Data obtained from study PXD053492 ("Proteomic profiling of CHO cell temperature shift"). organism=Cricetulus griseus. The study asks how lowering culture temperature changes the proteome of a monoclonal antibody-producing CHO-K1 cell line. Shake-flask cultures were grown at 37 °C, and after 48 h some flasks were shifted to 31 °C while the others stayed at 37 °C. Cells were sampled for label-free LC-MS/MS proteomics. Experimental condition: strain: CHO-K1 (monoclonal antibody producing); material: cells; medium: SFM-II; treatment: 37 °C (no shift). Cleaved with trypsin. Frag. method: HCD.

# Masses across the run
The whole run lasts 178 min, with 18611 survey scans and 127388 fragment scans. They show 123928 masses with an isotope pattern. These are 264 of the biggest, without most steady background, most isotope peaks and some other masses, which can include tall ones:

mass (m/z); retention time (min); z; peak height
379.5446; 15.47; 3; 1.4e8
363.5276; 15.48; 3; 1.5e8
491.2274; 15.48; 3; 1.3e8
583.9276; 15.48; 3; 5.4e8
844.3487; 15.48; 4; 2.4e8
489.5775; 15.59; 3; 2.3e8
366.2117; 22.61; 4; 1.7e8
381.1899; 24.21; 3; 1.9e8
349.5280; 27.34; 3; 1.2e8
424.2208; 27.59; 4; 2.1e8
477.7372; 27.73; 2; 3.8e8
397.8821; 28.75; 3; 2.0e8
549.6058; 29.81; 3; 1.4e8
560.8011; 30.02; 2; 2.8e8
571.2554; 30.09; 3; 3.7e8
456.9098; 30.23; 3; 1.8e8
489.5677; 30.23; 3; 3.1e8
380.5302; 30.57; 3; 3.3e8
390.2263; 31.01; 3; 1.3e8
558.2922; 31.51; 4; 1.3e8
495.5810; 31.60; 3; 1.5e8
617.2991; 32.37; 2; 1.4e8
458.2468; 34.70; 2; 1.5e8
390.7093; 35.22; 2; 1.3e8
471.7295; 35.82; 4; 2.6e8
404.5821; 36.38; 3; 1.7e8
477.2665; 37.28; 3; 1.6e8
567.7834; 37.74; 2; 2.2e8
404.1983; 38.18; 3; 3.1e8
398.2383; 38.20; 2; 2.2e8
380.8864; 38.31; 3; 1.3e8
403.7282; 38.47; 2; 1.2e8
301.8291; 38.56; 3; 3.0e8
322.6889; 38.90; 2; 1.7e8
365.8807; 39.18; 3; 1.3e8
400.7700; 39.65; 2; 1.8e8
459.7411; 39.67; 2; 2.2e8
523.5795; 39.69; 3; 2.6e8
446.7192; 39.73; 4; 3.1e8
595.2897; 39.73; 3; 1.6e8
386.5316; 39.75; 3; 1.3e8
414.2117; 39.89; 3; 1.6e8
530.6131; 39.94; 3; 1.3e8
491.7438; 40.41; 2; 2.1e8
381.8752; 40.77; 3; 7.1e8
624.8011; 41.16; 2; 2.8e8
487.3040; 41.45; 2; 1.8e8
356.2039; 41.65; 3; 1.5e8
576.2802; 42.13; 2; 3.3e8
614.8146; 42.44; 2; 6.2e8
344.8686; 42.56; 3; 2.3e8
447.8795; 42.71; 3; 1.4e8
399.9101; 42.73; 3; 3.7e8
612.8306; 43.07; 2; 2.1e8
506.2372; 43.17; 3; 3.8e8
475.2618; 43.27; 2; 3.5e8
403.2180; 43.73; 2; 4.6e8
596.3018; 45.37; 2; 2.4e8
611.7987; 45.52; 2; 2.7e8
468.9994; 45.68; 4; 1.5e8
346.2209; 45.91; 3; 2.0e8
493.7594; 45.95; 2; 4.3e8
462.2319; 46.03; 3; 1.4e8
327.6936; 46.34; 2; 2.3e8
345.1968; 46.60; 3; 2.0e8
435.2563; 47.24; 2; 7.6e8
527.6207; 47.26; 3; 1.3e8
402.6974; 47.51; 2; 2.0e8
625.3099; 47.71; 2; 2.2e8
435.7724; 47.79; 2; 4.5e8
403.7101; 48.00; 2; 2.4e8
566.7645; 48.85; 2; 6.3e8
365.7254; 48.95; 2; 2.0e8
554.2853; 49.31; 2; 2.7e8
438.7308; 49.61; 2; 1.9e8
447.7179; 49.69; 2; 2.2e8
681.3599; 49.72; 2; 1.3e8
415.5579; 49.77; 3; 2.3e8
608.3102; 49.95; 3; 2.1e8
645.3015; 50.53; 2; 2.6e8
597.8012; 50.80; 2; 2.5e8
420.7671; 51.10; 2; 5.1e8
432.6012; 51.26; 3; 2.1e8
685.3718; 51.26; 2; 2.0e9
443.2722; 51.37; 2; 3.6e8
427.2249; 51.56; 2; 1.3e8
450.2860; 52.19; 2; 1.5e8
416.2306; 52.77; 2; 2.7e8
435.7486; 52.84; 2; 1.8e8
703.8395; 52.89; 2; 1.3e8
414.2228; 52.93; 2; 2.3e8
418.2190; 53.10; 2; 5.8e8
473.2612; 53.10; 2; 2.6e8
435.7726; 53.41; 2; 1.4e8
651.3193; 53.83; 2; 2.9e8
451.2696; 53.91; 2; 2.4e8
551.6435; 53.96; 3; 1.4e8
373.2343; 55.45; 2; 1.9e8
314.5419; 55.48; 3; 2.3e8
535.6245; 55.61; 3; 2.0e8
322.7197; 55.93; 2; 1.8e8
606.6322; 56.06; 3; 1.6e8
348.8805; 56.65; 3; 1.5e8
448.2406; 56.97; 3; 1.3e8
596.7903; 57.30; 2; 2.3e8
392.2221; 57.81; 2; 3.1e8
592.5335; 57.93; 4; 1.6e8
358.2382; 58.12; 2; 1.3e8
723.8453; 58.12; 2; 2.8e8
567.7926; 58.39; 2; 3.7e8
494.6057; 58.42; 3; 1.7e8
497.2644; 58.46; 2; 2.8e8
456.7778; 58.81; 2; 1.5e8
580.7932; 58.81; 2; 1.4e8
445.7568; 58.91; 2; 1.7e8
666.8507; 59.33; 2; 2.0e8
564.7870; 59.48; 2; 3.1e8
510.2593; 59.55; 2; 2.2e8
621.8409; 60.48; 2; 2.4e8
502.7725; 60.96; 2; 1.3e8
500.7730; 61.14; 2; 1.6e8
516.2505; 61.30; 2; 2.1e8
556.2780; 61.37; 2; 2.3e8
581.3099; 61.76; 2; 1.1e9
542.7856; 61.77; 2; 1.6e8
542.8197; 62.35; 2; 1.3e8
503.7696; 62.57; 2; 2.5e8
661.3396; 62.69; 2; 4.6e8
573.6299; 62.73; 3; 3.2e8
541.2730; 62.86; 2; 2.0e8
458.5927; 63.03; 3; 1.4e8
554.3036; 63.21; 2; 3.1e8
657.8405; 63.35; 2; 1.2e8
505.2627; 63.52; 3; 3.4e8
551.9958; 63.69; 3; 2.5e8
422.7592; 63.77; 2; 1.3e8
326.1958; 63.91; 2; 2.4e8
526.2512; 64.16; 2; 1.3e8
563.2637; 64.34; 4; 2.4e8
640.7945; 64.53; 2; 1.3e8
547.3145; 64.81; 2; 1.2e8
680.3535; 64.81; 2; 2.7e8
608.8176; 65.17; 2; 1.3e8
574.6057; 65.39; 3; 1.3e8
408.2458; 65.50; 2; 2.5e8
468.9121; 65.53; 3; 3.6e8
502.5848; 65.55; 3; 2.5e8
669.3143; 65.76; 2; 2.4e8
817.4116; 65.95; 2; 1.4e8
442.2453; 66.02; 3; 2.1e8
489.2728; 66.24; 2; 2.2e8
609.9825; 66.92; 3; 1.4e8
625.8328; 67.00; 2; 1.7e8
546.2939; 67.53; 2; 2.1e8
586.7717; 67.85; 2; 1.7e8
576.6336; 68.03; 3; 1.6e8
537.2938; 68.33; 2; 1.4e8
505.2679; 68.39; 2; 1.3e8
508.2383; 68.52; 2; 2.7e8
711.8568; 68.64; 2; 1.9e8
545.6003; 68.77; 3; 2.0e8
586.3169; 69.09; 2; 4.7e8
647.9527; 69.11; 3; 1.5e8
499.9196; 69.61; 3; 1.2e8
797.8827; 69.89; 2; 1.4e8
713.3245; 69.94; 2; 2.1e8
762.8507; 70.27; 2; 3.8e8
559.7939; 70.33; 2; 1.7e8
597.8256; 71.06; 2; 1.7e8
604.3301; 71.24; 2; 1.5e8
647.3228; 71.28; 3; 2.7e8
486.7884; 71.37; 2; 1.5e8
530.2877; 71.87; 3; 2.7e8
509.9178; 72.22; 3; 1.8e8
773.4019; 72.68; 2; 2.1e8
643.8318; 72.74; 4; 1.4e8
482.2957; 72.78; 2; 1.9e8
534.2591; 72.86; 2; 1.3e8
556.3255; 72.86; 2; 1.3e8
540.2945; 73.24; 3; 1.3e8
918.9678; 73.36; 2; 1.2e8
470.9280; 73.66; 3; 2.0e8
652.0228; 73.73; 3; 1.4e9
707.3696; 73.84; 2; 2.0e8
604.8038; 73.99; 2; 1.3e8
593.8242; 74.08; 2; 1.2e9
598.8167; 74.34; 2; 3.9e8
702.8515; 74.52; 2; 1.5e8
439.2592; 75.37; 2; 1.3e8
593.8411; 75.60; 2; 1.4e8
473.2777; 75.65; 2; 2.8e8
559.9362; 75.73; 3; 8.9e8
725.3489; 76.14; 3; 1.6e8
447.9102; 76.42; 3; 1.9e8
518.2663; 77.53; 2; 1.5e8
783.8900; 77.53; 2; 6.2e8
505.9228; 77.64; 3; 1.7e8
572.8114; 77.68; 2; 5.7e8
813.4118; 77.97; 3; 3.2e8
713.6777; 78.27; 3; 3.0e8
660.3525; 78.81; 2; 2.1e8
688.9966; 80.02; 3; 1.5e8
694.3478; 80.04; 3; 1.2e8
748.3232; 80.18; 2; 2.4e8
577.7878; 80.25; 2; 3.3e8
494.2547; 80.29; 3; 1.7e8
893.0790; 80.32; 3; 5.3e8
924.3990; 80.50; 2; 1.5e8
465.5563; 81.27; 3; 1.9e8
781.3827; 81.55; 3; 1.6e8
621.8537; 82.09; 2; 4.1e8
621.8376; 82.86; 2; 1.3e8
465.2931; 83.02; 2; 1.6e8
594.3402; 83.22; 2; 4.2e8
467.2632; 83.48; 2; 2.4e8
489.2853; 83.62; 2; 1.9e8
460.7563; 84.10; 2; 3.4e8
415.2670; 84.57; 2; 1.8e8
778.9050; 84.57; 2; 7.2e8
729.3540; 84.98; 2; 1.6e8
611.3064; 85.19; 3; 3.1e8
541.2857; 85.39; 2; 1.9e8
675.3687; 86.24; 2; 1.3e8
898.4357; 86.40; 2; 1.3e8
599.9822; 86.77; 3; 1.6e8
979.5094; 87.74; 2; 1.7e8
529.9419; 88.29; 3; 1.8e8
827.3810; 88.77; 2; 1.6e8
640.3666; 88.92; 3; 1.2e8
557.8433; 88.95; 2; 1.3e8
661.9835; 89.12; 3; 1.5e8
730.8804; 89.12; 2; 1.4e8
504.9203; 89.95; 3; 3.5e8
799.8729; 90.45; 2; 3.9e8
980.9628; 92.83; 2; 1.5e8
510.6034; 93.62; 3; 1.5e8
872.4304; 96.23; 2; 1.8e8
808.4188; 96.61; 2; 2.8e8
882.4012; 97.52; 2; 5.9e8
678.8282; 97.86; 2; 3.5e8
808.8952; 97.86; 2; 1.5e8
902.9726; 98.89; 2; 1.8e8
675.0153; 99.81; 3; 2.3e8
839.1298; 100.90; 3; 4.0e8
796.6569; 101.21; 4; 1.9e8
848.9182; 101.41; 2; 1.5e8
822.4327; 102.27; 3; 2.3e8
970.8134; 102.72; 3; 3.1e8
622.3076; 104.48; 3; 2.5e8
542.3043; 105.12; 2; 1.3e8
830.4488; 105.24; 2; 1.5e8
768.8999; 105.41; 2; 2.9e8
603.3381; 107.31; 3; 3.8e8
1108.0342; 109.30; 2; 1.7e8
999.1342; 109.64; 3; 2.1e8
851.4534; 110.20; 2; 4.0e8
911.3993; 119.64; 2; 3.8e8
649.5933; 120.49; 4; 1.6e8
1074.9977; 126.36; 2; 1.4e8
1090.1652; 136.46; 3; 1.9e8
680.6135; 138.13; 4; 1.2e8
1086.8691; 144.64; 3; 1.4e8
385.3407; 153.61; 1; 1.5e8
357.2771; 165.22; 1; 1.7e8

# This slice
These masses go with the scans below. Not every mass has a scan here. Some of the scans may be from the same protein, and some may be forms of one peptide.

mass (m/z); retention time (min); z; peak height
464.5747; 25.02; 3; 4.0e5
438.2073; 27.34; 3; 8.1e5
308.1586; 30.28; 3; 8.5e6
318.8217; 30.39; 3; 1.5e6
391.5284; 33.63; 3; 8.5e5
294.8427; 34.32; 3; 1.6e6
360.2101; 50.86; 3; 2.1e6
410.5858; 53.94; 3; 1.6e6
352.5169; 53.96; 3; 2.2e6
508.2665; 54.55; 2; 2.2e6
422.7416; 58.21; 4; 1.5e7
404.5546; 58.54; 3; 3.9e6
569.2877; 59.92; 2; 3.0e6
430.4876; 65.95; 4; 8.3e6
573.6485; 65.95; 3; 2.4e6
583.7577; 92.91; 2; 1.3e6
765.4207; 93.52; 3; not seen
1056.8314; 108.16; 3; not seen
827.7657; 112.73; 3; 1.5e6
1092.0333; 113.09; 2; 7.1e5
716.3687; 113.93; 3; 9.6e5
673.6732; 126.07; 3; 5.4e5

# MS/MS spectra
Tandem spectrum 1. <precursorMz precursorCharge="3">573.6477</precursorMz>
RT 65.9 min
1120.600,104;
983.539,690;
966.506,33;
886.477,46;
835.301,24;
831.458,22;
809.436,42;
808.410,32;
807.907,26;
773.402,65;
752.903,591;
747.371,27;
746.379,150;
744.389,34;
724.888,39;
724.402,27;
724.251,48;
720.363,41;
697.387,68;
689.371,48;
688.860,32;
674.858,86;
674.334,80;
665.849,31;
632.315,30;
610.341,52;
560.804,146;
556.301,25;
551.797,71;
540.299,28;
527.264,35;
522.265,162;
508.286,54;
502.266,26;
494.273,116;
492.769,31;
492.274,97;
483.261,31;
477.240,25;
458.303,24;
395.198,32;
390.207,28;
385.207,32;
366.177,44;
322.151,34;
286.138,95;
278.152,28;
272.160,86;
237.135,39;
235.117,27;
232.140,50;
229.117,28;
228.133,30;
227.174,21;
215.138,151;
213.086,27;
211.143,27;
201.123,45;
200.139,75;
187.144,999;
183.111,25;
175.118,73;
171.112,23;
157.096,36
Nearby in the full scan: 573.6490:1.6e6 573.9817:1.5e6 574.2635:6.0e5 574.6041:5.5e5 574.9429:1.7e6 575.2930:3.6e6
What it could be:
1. TLGVEVHPLVFHTNR - confident
Labelled peaks:
175.12  y1
390.21  y3
527.26  y4
674.33  y5
773.40  y6
983.54  y8
492.27  y8++
1120.60  y9
560.80  y9++
610.34  y10++
674.86  y11++
483.26  y12+++
752.90  y13++
215.14  b2
272.16  b3
966.51  y8-NH3
551.80  y9-H2O++
665.85  y11-H2O++
744.39  y13-NH3++
187.14  a2
157.10  GV internal
171.11  LG internal
201.12  VE-CO internal
211.14  PL internal
229.12  VE internal
235.12  HP internal
237.14  VH internal
286.14  GVE internal
366.18  EVH internal
385.21  GVEV internal

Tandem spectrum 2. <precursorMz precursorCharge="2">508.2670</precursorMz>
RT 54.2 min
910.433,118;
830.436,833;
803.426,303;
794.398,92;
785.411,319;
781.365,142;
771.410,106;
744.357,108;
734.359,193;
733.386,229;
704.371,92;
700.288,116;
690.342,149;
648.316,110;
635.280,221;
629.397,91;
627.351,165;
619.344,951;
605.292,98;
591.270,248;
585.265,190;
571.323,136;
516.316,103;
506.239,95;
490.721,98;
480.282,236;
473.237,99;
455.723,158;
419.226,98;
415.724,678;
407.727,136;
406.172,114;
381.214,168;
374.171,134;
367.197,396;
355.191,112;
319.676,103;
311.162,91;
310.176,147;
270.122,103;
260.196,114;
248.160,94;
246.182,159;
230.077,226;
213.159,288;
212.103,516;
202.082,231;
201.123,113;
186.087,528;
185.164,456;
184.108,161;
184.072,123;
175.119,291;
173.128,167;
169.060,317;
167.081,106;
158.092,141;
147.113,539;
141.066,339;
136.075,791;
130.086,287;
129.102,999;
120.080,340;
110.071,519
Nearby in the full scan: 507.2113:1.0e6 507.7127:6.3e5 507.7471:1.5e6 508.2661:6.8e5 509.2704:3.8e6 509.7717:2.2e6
What it could be:
1. ANPNPFEVK - probable
Labelled peaks:
147.11  y1
246.18  y2
619.34  y5
310.18  y5++
733.39  y6
367.20  y6++
830.44  y7
415.72  y7++
186.09  b2
129.10  y1-H2O
130.09  y1-NH3
169.06  b2-NH3
158.09  a2
374.17  PFE internal
473.24  PFEV internal
585.27  PNPFE internal
120.08  Imm-F

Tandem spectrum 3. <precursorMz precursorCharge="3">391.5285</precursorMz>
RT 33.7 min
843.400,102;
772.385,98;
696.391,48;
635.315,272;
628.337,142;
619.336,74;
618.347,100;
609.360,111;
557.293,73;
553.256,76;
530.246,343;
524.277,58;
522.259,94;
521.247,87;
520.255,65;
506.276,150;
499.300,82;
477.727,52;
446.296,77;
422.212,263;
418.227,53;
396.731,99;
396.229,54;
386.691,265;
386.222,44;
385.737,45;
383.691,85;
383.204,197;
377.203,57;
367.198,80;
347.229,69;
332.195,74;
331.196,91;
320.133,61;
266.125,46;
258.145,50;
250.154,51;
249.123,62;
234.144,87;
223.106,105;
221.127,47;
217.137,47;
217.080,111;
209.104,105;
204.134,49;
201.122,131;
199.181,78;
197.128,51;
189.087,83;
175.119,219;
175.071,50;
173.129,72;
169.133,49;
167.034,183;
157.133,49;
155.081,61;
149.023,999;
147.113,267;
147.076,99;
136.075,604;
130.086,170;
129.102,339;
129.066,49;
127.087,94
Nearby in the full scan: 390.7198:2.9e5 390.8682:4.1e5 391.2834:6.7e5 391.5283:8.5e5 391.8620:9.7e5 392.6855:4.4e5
What it could be:
1. LSEAHESLMR - confident
Labelled peaks:
175.12  y1
506.28  y4
635.32  y5
772.39  y6
386.69  y6++
843.40  y7
422.21  y7++
530.25  y9++
201.12  b2
477.73  y8-H2O++
521.25  y9-H2O++
520.26  b5-H2O
173.13  a2

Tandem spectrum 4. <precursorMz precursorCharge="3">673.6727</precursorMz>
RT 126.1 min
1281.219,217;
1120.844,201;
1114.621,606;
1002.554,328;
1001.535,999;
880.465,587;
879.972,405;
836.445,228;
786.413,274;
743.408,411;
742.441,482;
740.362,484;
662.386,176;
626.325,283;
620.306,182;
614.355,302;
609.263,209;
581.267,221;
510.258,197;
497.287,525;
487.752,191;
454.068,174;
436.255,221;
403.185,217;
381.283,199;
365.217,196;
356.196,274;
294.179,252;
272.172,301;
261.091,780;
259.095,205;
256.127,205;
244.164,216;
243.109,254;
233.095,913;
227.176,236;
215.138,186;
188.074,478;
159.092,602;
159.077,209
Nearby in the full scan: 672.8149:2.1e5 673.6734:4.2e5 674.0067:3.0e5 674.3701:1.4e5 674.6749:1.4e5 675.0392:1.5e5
What it could be:
1. MESSVEELISDHLLAAFK - confident
Labelled peaks:
294.18  y2
365.22  y3
436.26  y4
1001.54  y9
1114.62  y10
614.36  y11++
743.41  y13++
836.45  y15++
879.97  y16++
261.09  b2
233.10  a2

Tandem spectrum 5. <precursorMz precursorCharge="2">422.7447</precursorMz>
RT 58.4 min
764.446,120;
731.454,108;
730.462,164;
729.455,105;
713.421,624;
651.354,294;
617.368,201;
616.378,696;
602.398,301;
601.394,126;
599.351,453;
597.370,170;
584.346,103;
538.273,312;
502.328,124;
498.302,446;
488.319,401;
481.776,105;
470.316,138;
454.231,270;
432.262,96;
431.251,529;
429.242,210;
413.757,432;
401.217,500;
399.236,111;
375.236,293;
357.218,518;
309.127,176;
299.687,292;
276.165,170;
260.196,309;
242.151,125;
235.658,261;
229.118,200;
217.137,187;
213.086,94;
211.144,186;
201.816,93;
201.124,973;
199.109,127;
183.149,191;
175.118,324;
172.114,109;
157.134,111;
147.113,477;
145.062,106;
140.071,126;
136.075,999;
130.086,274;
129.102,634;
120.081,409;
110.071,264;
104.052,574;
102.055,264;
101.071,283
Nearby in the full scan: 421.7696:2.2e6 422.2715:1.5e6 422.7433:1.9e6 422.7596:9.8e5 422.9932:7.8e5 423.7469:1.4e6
What it could be:
1. DLQLVTR - confident
Labelled peaks:
175.12  y1
276.17  y2
375.24  y3
488.32  y4
616.38  y5
729.46  y6
229.12  b2
357.22  y3-H2O
470.32  y4-H2O
235.66  y4-H2O++
599.35  y5-NH3
299.69  y5-H2O++
201.12  a2
101.07  Imm-Q
Another precursor seems to contribute: LREVVETPLLHPER, charge 4, m/z 422.74; its peaks: b3 399.24, y3 401.22, b4 498.30, y4 538.27, b5 597.37, y5 651.35

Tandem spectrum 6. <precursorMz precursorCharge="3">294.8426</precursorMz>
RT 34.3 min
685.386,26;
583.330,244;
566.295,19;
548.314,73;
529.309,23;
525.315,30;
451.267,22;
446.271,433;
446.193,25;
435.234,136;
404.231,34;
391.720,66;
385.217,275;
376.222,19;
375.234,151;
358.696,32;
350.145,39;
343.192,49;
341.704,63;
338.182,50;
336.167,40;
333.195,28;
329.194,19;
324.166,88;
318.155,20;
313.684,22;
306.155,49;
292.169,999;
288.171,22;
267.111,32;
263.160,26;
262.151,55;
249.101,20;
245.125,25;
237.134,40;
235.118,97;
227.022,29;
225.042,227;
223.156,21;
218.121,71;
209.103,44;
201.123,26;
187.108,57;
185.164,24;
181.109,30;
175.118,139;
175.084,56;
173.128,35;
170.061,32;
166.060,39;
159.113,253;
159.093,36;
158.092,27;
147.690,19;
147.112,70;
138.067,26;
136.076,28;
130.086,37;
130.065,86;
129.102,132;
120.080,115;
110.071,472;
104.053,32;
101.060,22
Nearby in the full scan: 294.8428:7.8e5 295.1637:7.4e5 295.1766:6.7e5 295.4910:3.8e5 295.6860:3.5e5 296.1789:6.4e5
What it could be:
1. LSVHALSR - confident
Labelled peaks:
175.12  y1
262.15  y2
375.23  y3
446.27  y4
583.33  y5
292.17  y5++
341.70  y6++
385.22  y7++
201.12  b2
158.09  y1-NH3
245.13  y2-NH3
173.13  a2
159.11  SV-CO internal
181.11  HA-CO internal
187.11  SV internal
209.10  HA internal
237.13  VH internal
306.16  SVH-H2O internal
324.17  SVH internal
110.07  Imm-H

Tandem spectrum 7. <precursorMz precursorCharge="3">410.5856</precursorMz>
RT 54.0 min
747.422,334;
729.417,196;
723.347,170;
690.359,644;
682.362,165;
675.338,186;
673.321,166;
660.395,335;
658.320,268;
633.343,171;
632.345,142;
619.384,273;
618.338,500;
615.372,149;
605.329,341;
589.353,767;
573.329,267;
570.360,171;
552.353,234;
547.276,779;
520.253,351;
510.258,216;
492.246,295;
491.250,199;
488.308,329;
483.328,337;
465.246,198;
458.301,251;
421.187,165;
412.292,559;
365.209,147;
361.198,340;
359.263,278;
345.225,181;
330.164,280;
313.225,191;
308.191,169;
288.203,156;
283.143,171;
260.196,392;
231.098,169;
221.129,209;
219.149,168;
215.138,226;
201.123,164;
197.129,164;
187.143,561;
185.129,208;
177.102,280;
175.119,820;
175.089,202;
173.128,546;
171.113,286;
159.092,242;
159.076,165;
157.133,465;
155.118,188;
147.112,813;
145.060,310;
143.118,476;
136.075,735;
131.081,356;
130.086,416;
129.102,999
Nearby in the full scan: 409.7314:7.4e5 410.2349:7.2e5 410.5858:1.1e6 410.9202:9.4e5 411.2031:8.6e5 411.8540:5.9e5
What it could be:
1. KLAVASATEVLK - confident
Labelled peaks:
147.11  y1
260.20  y2
359.26  y3
488.31  y4
589.35  y5
660.40  y6
747.42  y7
313.23  b3
412.29  b4
483.33  b5
570.36  b6
129.10  y1-H2O
130.09  y1-NH3
729.42  y7-H2O
365.21  y7-H2O++
552.35  b6-H2O
615.37  prec++
330.16  TEV internal

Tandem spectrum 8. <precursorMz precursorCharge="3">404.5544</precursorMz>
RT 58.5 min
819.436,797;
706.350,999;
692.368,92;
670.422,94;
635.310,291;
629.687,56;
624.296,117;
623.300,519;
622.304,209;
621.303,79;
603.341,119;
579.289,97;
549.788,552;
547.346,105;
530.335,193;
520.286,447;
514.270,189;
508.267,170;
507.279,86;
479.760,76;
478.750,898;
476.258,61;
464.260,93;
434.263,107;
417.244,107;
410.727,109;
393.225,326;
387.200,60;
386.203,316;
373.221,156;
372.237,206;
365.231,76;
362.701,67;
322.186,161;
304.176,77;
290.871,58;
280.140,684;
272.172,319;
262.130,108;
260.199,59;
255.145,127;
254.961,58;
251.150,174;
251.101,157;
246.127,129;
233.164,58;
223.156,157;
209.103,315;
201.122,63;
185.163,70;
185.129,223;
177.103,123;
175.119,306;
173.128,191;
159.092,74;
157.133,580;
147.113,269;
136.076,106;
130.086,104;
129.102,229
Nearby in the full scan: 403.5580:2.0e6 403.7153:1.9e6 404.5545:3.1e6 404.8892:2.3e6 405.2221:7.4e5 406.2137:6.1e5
What it could be:
1. IAAHLADFTPR - confident
Labelled peaks:
175.12  y1
272.17  y2
373.22  y3
520.29  y4
635.31  y5
706.35  y6
819.44  y7
478.75  y8++
514.27  y9++
549.79  y10++
185.13  b2
393.23  b4
692.37  b7
255.15  y2-NH3
157.13  a2
365.23  a4
209.10  AH internal
223.16  HL-CO internal
251.15  HL internal
280.14  AAH internal
322.19  AHL internal

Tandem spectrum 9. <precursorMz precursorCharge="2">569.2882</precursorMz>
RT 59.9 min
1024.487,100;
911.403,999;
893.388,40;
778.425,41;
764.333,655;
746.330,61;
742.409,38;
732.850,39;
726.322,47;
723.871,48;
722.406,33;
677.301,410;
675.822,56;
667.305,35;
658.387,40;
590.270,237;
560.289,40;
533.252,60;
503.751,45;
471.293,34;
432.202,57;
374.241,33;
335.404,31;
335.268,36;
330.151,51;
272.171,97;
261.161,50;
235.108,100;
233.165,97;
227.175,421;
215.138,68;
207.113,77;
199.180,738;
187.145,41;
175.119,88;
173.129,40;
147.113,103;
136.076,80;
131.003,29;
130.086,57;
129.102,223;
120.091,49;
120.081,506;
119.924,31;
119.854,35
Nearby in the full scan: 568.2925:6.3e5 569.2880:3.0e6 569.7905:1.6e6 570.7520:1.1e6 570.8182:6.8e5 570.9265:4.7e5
What it could be:
1. LLFSSGTC[Carbamidomethyl]PR - confident
Labelled peaks:
175.12  y1
272.17  y2
432.20  y3
533.25  y4
590.27  y5
677.30  y6
764.33  y7
911.40  y8
1024.49  y9
227.18  b2
374.24  b3
330.15  y6-H2O++
746.33  y7-H2O
893.39  y8-H2O
199.18  a2
560.29  prec-H2O++
207.11  FS-CO internal
233.17  LF-CO internal
235.11  FS internal
261.16  LF internal
120.08  Imm-F

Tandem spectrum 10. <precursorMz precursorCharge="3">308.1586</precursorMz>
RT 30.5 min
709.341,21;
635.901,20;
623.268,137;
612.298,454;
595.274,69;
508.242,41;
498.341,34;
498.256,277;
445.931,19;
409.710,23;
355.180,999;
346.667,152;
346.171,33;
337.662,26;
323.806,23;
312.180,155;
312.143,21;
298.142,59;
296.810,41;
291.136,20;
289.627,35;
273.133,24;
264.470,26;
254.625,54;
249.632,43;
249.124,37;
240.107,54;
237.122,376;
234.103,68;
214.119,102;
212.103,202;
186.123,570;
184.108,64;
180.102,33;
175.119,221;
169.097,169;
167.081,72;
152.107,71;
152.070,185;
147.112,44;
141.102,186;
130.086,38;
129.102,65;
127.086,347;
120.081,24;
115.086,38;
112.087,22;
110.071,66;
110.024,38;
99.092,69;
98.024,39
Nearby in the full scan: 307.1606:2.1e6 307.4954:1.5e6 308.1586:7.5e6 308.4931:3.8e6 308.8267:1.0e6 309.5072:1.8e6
What it could be:
1. NVPNWHR - confident
Labelled peaks:
175.12  y1
312.18  y2
498.26  y3
249.63  y3++
612.30  y4
355.18  y5++
237.12  y5+++
214.12  b2
595.27  y4-NH3
298.14  y4-NH3++
346.67  y5-NH3++
186.12  a2
184.11  PN-CO internal
212.10  PN internal
110.07  Imm-H
112.09  Imm-R-NH3

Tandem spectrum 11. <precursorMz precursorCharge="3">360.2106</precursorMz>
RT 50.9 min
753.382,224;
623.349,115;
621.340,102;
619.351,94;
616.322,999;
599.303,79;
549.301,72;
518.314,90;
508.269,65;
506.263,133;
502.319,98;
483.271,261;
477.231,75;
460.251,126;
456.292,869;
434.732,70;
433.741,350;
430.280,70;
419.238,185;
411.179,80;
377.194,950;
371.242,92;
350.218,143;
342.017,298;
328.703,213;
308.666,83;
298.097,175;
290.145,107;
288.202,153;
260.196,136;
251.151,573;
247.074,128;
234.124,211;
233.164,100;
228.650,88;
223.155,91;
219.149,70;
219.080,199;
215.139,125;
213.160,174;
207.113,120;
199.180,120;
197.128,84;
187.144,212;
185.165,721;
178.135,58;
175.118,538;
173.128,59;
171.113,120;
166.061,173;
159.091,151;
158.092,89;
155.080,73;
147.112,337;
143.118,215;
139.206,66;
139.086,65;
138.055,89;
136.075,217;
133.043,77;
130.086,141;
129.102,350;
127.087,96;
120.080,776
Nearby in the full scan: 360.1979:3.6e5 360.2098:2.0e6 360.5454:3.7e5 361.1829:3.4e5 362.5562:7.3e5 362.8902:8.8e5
What it could be:
1. LVLHC[Carbamidomethyl]PALR - confident
Labelled peaks:
175.12  y1
288.20  y2
456.29  y4
228.65  y4++
616.32  y5
308.67  y5++
753.38  y6
377.19  y6++
433.74  y7++
483.27  y8++
213.16  b2
158.09  y1-NH3
599.30  y5-NH3
185.17  a2
223.16  LH-CO internal
251.15  LH internal
298.10  HC[Carbamidomethyl] internal
350.22  VLH internal
411.18  LHC[Carbamidomethyl] internal
133.04  Imm-C(cam)

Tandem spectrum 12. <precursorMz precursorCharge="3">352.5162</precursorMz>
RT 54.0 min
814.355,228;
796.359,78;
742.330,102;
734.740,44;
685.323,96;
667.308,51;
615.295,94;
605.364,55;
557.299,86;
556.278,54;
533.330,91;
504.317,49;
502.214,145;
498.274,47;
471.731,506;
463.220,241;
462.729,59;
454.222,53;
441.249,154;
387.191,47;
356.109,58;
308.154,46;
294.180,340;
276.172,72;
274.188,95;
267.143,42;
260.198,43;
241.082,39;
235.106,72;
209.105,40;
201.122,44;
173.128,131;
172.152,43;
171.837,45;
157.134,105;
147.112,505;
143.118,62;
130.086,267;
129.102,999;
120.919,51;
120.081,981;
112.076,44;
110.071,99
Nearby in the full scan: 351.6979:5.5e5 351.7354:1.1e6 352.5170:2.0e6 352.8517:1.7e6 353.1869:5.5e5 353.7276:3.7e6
What it could be:
1. IKEEDFFK - confident
Labelled peaks:
147.11  y1
294.18  y2
441.25  y3
556.28  y4
685.32  y5
814.36  y6
471.73  y7++
615.30  b5
308.15  b5++
129.10  y1-H2O
130.09  y1-NH3
276.17  y2-H2O
667.31  y5-H2O
796.36  y6-H2O
462.73  y7-H2O++
463.22  y7-NH3++
502.21  KEED internal
120.08  Imm-F

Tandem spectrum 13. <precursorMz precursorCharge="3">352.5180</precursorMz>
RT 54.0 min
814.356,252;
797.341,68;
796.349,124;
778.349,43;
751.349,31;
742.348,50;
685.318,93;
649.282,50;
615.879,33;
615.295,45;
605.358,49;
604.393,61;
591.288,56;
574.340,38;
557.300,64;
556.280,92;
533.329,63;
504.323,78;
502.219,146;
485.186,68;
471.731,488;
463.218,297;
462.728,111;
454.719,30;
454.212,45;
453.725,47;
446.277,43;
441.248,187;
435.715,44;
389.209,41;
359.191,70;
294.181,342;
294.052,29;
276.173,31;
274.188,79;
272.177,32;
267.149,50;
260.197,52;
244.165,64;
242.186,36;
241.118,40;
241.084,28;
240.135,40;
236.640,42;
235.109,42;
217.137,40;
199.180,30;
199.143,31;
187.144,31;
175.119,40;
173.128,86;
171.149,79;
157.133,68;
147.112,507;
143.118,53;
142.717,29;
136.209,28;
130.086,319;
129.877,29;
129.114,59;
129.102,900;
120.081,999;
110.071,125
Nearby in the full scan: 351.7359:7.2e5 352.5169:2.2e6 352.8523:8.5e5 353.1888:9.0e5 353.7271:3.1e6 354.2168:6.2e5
Same precursor as scan 12 and at about the same time. Recurring here: that scan's b5, y1, y2, y3, y4, y5, y6 and y7++.
What it could be:
1. IKEEDFFK - confident
Labelled peaks:
147.11  y1
294.18  y2
441.25  y3
556.28  y4
685.32  y5
814.36  y6
471.73  y7++
242.19  b2
615.30  b5
129.10  y1-H2O
130.09  y1-NH3
796.35  y6-H2O
797.34  y6-NH3
462.73  y7-H2O++
463.22  y7-NH3++
120.08  Imm-F

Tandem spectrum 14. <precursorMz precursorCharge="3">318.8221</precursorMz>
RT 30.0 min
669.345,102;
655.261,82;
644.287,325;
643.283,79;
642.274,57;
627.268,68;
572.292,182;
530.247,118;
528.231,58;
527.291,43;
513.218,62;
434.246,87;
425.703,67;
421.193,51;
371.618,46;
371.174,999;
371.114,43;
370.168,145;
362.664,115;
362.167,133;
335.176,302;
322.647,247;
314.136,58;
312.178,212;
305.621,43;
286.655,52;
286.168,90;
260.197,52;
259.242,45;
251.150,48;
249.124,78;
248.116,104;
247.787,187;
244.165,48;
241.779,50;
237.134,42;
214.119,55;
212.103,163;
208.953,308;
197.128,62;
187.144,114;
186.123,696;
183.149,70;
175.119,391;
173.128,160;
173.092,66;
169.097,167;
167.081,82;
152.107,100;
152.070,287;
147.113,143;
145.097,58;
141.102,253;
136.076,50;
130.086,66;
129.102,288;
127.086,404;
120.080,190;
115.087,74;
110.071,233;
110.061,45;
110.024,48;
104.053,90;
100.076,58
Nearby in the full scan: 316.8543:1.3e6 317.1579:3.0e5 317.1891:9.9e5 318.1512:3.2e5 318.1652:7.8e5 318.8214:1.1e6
Compared with scan 10, this peptide measures about 31.99 Da heavier. The peaks in common include that scan's b2, y1 and y2. Shifted by that mass, divided by the ion's charge: scan 10's y3 to 530.25, y4 to 644.29, y5++ to 371.17, y5+++ to 247.79.
What it could be:
1. NVPNW[Dioxidation]HR - probable
Labelled peaks:
175.12  y1
312.18  y2
530.25  y3
644.29  y4
322.65  y4++
371.17  y5++
247.79  y5+++
214.12  b2
643.28  b5
513.22  y3-NH3
627.27  y4-NH3
314.14  y4-NH3++
362.66  y5-NH3++
186.12  a2
110.07  Imm-H

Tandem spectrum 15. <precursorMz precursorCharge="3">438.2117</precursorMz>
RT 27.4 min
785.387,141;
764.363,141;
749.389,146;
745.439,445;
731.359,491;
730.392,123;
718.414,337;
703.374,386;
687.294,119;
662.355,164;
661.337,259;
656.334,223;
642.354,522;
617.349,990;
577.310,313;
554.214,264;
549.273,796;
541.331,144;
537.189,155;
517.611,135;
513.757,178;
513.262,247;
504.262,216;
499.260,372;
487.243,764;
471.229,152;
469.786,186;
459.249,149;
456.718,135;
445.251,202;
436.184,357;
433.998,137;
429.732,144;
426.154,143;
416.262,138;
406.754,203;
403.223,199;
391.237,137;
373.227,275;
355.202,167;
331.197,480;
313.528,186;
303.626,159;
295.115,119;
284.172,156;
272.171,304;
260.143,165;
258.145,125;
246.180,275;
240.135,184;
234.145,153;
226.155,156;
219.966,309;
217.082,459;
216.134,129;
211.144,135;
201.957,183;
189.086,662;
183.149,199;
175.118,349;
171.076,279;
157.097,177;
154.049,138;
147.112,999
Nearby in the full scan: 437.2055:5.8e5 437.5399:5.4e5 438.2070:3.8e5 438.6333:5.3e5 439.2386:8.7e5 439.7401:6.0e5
What it could be:
1. QHC[Carbamidomethyl]QPLIC[Carbamidomethyl]EK - probable
Labelled peaks:
147.11  y1
436.18  y3
549.27  y4
662.36  y5
426.15  b3
554.21  b4
764.36  b6
258.15  y2-H2O
537.19  b4-NH3

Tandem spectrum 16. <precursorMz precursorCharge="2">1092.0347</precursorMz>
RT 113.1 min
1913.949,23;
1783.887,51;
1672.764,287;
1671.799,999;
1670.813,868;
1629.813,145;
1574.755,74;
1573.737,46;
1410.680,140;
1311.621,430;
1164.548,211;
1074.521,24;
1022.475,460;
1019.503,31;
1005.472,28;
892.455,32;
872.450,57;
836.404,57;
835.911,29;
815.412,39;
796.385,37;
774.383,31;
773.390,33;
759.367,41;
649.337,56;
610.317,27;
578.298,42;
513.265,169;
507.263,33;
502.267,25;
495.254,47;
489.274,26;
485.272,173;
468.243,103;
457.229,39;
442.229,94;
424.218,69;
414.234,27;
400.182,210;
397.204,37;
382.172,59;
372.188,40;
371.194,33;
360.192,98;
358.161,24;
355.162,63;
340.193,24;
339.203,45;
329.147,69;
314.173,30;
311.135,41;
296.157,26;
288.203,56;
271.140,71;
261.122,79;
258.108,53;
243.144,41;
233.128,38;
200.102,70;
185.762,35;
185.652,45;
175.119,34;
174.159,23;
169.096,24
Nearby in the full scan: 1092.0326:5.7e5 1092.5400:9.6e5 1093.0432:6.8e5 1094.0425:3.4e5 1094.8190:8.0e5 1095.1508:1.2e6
What it could be:
1. AAGAELPYVFAAPESYEELR - confident
Labelled peaks:
175.12  y1
288.20  y2
796.39  y6
1022.48  y8
1164.55  y10
1311.62  y11
1410.68  y12
1573.74  y13
1670.81  y14
835.91  y14++
1783.89  y15
892.46  y15++
200.10  b3
271.14  b4
400.18  b5
513.27  b6
610.32  b7
773.39  b8
872.45  b9
382.17  b5-H2O
495.25  b6-H2O
243.14  a4
372.19  a5
485.27  a6
169.10  AP internal
233.13  PY-CO internal
258.11  GAE internal
261.12  PY internal
296.16  AEL-H2O internal
314.17  AEL internal
329.15  AGAE internal
360.19  PYV internal
371.19  GAEL internal
507.26  PYVF internal
578.30  PYVFA internal
649.34  PYVFAA internal

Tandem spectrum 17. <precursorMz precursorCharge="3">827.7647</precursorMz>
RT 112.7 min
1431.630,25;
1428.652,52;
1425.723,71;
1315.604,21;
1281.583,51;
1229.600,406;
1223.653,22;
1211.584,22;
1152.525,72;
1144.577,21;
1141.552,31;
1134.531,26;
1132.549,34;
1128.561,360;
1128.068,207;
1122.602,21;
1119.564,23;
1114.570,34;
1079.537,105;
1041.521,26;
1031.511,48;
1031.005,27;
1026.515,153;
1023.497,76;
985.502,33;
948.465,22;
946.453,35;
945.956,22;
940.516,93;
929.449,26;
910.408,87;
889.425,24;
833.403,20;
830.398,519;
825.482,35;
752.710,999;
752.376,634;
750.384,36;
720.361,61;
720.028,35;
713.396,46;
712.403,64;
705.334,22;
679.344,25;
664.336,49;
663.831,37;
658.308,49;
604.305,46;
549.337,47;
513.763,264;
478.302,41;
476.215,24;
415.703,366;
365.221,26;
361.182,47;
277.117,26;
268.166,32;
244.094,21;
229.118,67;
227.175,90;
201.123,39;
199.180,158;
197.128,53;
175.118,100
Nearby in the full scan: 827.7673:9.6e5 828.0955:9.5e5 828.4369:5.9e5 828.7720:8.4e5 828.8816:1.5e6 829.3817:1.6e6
What it could be:
1. ILPPGLLAYLDSSDPVPEKDADR - confident
Labelled peaks:
175.12  y1
361.18  y3
476.22  y4
604.31  y5
830.40  y7
415.70  y7++
1026.52  y9
513.76  y9++
1141.55  y10
1315.60  y12
658.31  y12++
889.43  y16++
945.96  y17++
1031.01  y19++
1079.54  y20++
720.03  y20+++
1128.07  y21++
752.38  y21+++
227.18  b2
478.30  b5
1119.56  y21-NH3++
199.18  a2
268.17  PGL internal
365.22  LPPG internal
549.34  PPGLLA internal
720.36  y20+++ isotope
752.71  y21+++ isotope
946.45  y17++ isotope
1031.51  y19++ isotope
1128.56  y21++ isotope

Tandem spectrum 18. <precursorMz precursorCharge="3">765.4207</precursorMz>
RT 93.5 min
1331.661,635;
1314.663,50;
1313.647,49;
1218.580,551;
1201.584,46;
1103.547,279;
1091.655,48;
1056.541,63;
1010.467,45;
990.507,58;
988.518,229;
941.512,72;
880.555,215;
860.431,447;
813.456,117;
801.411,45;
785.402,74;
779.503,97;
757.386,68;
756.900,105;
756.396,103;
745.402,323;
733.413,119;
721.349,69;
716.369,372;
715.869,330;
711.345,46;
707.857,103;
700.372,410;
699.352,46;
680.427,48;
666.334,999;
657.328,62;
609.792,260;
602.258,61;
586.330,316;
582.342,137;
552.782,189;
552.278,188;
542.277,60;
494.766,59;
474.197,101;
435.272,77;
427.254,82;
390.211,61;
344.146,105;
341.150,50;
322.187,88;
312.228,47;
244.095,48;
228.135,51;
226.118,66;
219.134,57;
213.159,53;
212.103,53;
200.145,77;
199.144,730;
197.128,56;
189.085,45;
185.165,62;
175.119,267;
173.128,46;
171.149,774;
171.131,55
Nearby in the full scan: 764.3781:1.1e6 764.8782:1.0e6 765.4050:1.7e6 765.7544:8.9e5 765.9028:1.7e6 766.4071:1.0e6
What it could be:
1. KPVILEVTPGGFDQINPVTNR - confident
Labelled peaks:
175.12  y1
390.21  y3
586.33  y5
700.37  y6
813.46  y7
941.51  y8
1056.54  y9
707.86  y13++
680.43  b6
779.50  b7
880.56  b8
Another precursor seems to contribute: VVLDDKDYFLFR, charge 2, m/z 765.40; its peaks: b2 199.14, b3 312.23, y2 322.19, b4 427.25, y3 435.27, b5 542.28, y4 582.34, y5 745.40, b7 785.40, y6 860.43, y7 988.52, y8 1103.55, y9 1218.58, y10 1331.66

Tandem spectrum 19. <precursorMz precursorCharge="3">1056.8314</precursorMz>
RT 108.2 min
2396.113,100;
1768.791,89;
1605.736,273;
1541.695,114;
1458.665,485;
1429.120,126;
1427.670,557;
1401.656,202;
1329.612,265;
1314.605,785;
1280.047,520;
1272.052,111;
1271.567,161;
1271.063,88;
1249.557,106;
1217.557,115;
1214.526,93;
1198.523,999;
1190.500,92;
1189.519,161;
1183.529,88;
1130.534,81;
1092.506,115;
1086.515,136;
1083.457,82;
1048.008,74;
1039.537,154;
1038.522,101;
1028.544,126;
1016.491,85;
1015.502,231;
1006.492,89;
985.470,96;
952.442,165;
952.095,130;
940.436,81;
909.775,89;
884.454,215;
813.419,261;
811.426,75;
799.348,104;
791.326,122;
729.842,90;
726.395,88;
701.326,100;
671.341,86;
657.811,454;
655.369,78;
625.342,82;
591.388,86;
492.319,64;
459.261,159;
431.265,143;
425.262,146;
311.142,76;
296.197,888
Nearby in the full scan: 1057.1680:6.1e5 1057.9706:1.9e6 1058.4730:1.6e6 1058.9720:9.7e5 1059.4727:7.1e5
What it could be:
1. LTVPVVYPDGTEQYFGSPSDMASTAEHIR via the M+1 peak - confident
Labelled peaks:
425.26  y3
625.34  y5
726.40  y6
813.42  y7
884.45  y8
1015.50  y9
1130.53  y10
1217.56  y11
1314.61  y12
657.81  y12++
1401.66  y13
701.33  y13++
1458.67  y14
729.84  y14++
1605.74  y15
1768.79  y16
1092.51  y20++
1198.52  y22++
1280.05  y23++
1329.61  y24++
1427.67  y26++
940.44  y17-NH3++
1189.52  y22-H2O++
1271.06  y23-H2O++
1271.57  y23-NH3++
296.20  b3-H2O
492.32  b5-H2O
591.39  b6-H2O
311.14  YF internal
459.26  PVVY internal
671.34  PVVYPD internal

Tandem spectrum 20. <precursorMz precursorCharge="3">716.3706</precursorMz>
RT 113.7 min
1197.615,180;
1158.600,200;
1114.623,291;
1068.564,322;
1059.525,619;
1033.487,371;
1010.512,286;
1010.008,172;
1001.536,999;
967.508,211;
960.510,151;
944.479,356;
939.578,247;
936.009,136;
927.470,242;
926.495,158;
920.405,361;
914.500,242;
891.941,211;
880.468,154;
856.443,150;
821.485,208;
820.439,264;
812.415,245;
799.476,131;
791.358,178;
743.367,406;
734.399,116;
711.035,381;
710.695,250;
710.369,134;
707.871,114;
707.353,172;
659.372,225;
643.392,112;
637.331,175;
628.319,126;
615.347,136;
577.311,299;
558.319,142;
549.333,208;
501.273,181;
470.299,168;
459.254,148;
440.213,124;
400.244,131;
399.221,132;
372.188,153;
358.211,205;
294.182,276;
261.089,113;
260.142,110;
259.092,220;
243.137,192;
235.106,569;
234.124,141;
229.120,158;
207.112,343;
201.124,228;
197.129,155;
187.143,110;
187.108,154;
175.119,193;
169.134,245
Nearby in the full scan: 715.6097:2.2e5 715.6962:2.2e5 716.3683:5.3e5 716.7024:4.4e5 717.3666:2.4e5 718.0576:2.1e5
Relative to scan 4, the neutral mass is about 128.09 Da heavier. The peaks in common include that scan's y2, y9 and y10.
What it could be:
1. KMESSVEELISDHLLAAFK - confident
Labelled peaks:
294.18  y2
549.33  y5
799.48  y7
400.24  y7++
914.50  y8
1001.54  y9
501.27  y9++
1114.62  y10
944.48  y17++
1010.01  y18++
260.14  b2
791.36  b7
920.41  b8
1033.49  b9
856.44  b15++
891.94  b16++
927.47  b17++
734.40  y13-H2O++
710.37  prec-H2O+++
710.70  prec-NH3+++
711.04  prec-NH3+++ isotope
1010.51  y18++ isotope

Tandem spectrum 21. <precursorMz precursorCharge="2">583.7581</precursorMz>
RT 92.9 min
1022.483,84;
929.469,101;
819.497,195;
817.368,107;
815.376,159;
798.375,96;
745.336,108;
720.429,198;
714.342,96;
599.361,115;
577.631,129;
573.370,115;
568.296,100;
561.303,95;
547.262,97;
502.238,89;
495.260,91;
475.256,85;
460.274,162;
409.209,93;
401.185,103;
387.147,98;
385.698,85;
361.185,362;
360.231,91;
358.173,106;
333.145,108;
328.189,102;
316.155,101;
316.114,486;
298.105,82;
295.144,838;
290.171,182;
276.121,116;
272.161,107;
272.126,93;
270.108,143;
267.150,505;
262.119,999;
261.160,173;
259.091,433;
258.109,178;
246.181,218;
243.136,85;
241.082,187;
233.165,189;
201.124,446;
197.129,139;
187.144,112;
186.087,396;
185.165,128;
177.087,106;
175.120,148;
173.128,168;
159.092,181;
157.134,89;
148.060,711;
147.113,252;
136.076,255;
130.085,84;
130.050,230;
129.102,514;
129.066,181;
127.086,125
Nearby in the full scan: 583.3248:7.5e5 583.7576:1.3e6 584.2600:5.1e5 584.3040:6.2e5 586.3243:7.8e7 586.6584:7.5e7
What it could be:
1. FNVWDTAGQE - confident
Labelled peaks:
148.06  y1
276.12  y2
333.15  y3
262.12  b2
361.19  b3
547.26  b4
130.05  y1-H2O
258.11  y2-H2O
259.09  y2-NH3
316.11  y3-NH3
387.15  y4-NH3
745.34  b6-H2O
817.37  b7-NH3
358.17  TAGQ internal
159.09  Imm-W

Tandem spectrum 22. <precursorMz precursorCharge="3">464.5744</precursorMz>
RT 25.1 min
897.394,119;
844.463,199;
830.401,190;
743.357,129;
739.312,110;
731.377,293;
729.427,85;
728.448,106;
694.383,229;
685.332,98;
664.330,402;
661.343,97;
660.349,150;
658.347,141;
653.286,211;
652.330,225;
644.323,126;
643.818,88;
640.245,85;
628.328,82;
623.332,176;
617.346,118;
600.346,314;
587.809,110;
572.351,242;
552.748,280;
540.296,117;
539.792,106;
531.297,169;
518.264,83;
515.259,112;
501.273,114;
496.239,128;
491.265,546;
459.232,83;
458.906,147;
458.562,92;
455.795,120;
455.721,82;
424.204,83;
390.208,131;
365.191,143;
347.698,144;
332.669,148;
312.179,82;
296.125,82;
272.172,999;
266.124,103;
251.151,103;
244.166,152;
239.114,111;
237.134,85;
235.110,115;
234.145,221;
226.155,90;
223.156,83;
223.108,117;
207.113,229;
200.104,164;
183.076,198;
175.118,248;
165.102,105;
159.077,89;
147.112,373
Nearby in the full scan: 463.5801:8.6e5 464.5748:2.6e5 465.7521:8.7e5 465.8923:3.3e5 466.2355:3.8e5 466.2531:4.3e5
What it could be:
1. AQNPHLNVQSQR - confident
Labelled peaks:
175.12  y1
390.21  y3
518.26  y4
617.35  y5
731.38  y6
844.46  y7
491.27  y8++
539.79  y9++
200.10  b2
661.34  b6
587.81  y10-H2O++
652.33  y11-NH3++
183.08  b2-NH3
266.12  b5-NH3++
644.32  b6-NH3
458.91  prec-NH3+++
365.19  HLN internal
540.30  y9++ isotope

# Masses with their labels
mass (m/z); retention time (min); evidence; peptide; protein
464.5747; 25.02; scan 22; AQNPHLNVQSQR; Akap11
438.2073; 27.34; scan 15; QHC[Carbamidomethyl]QPLIC[Carbamidomethyl]EK; Nop14
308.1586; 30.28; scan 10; NVPNWHR; Ran
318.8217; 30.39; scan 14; NVPNW[Dioxidation]HR; Ran
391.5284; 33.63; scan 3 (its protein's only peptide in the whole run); LSEAHESLMR; Amotl2 (rests on one peptide)
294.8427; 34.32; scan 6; LSVHALSR; Dnajc13
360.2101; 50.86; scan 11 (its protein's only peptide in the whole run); LVLHC[Carbamidomethyl]PALR; Dalrd3 (rests on one peptide)
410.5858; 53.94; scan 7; KLAVASATEVLK; Dnajc13
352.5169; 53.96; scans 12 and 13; IKEEDFFK; Pus10
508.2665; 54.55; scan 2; ANPNPFEVK; Nop14
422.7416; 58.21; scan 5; DLQLVTR; Pus10
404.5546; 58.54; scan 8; IAAHLADFTPR; Dnajc13
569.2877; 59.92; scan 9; LLFSSGTC[Carbamidomethyl]PR; Pus10
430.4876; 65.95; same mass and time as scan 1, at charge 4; TLGVEVHPLVFHTNR; Ran
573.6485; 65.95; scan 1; TLGVEVHPLVFHTNR; Ran
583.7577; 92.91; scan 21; FNVWDTAGQE; Ran
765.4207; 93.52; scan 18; KPVILEVTPGGFDQINPVTNR; Dnajc13
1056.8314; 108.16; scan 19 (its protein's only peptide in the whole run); LTVPVVYPDGTEQYFGSPSDMASTAEHIR via the M+1 peak; Sestd1 (rests on one peptide)
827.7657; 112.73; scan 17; ILPPGLLAYLDSSDPVPEKDADR; Dnajc13
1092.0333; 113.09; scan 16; AAGAELPYVFAAPESYEELR; Nop14
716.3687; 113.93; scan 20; KMESSVEELISDHLLAAFK; Pus10
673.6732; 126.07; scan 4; MESSVEELISDHLLAAFK; Pus10

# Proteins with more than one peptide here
- Scans 1, 10, 14 and 21: 3 peptides of GTP-binding nuclear protein Ran (Ran, A0A8C2MF66). These scans cover residues 42-56, 61-70 and 100-106 of its 216 residues.
- Scans 2, 15 and 16: 3 peptides of Nucleolar protein 14 (Nop14, A0A9J7EZJ4). These scans cover residues 27-35, 423-442 and 754-763 of its 863 residues.
- Scans 4, 5, 9, 12, 13 and 20: 5 peptides of tRNA pseudouridine synthase Pus10 (Pus10, A0A061IIR2). These scans cover residues 14-23, 254-261, 311-329 and 389-395 of its 527 residues.
- Scans 6, 7, 8, 17 and 18: 5 peptides of DnaJ homolog subfamily C member 13 isoform X2 (Dnajc13, A0A9J7K856). These scans cover residues 144-164, 673-695, 1233-1243, 1599-1606 and 1638-1649 of its 2261 residues.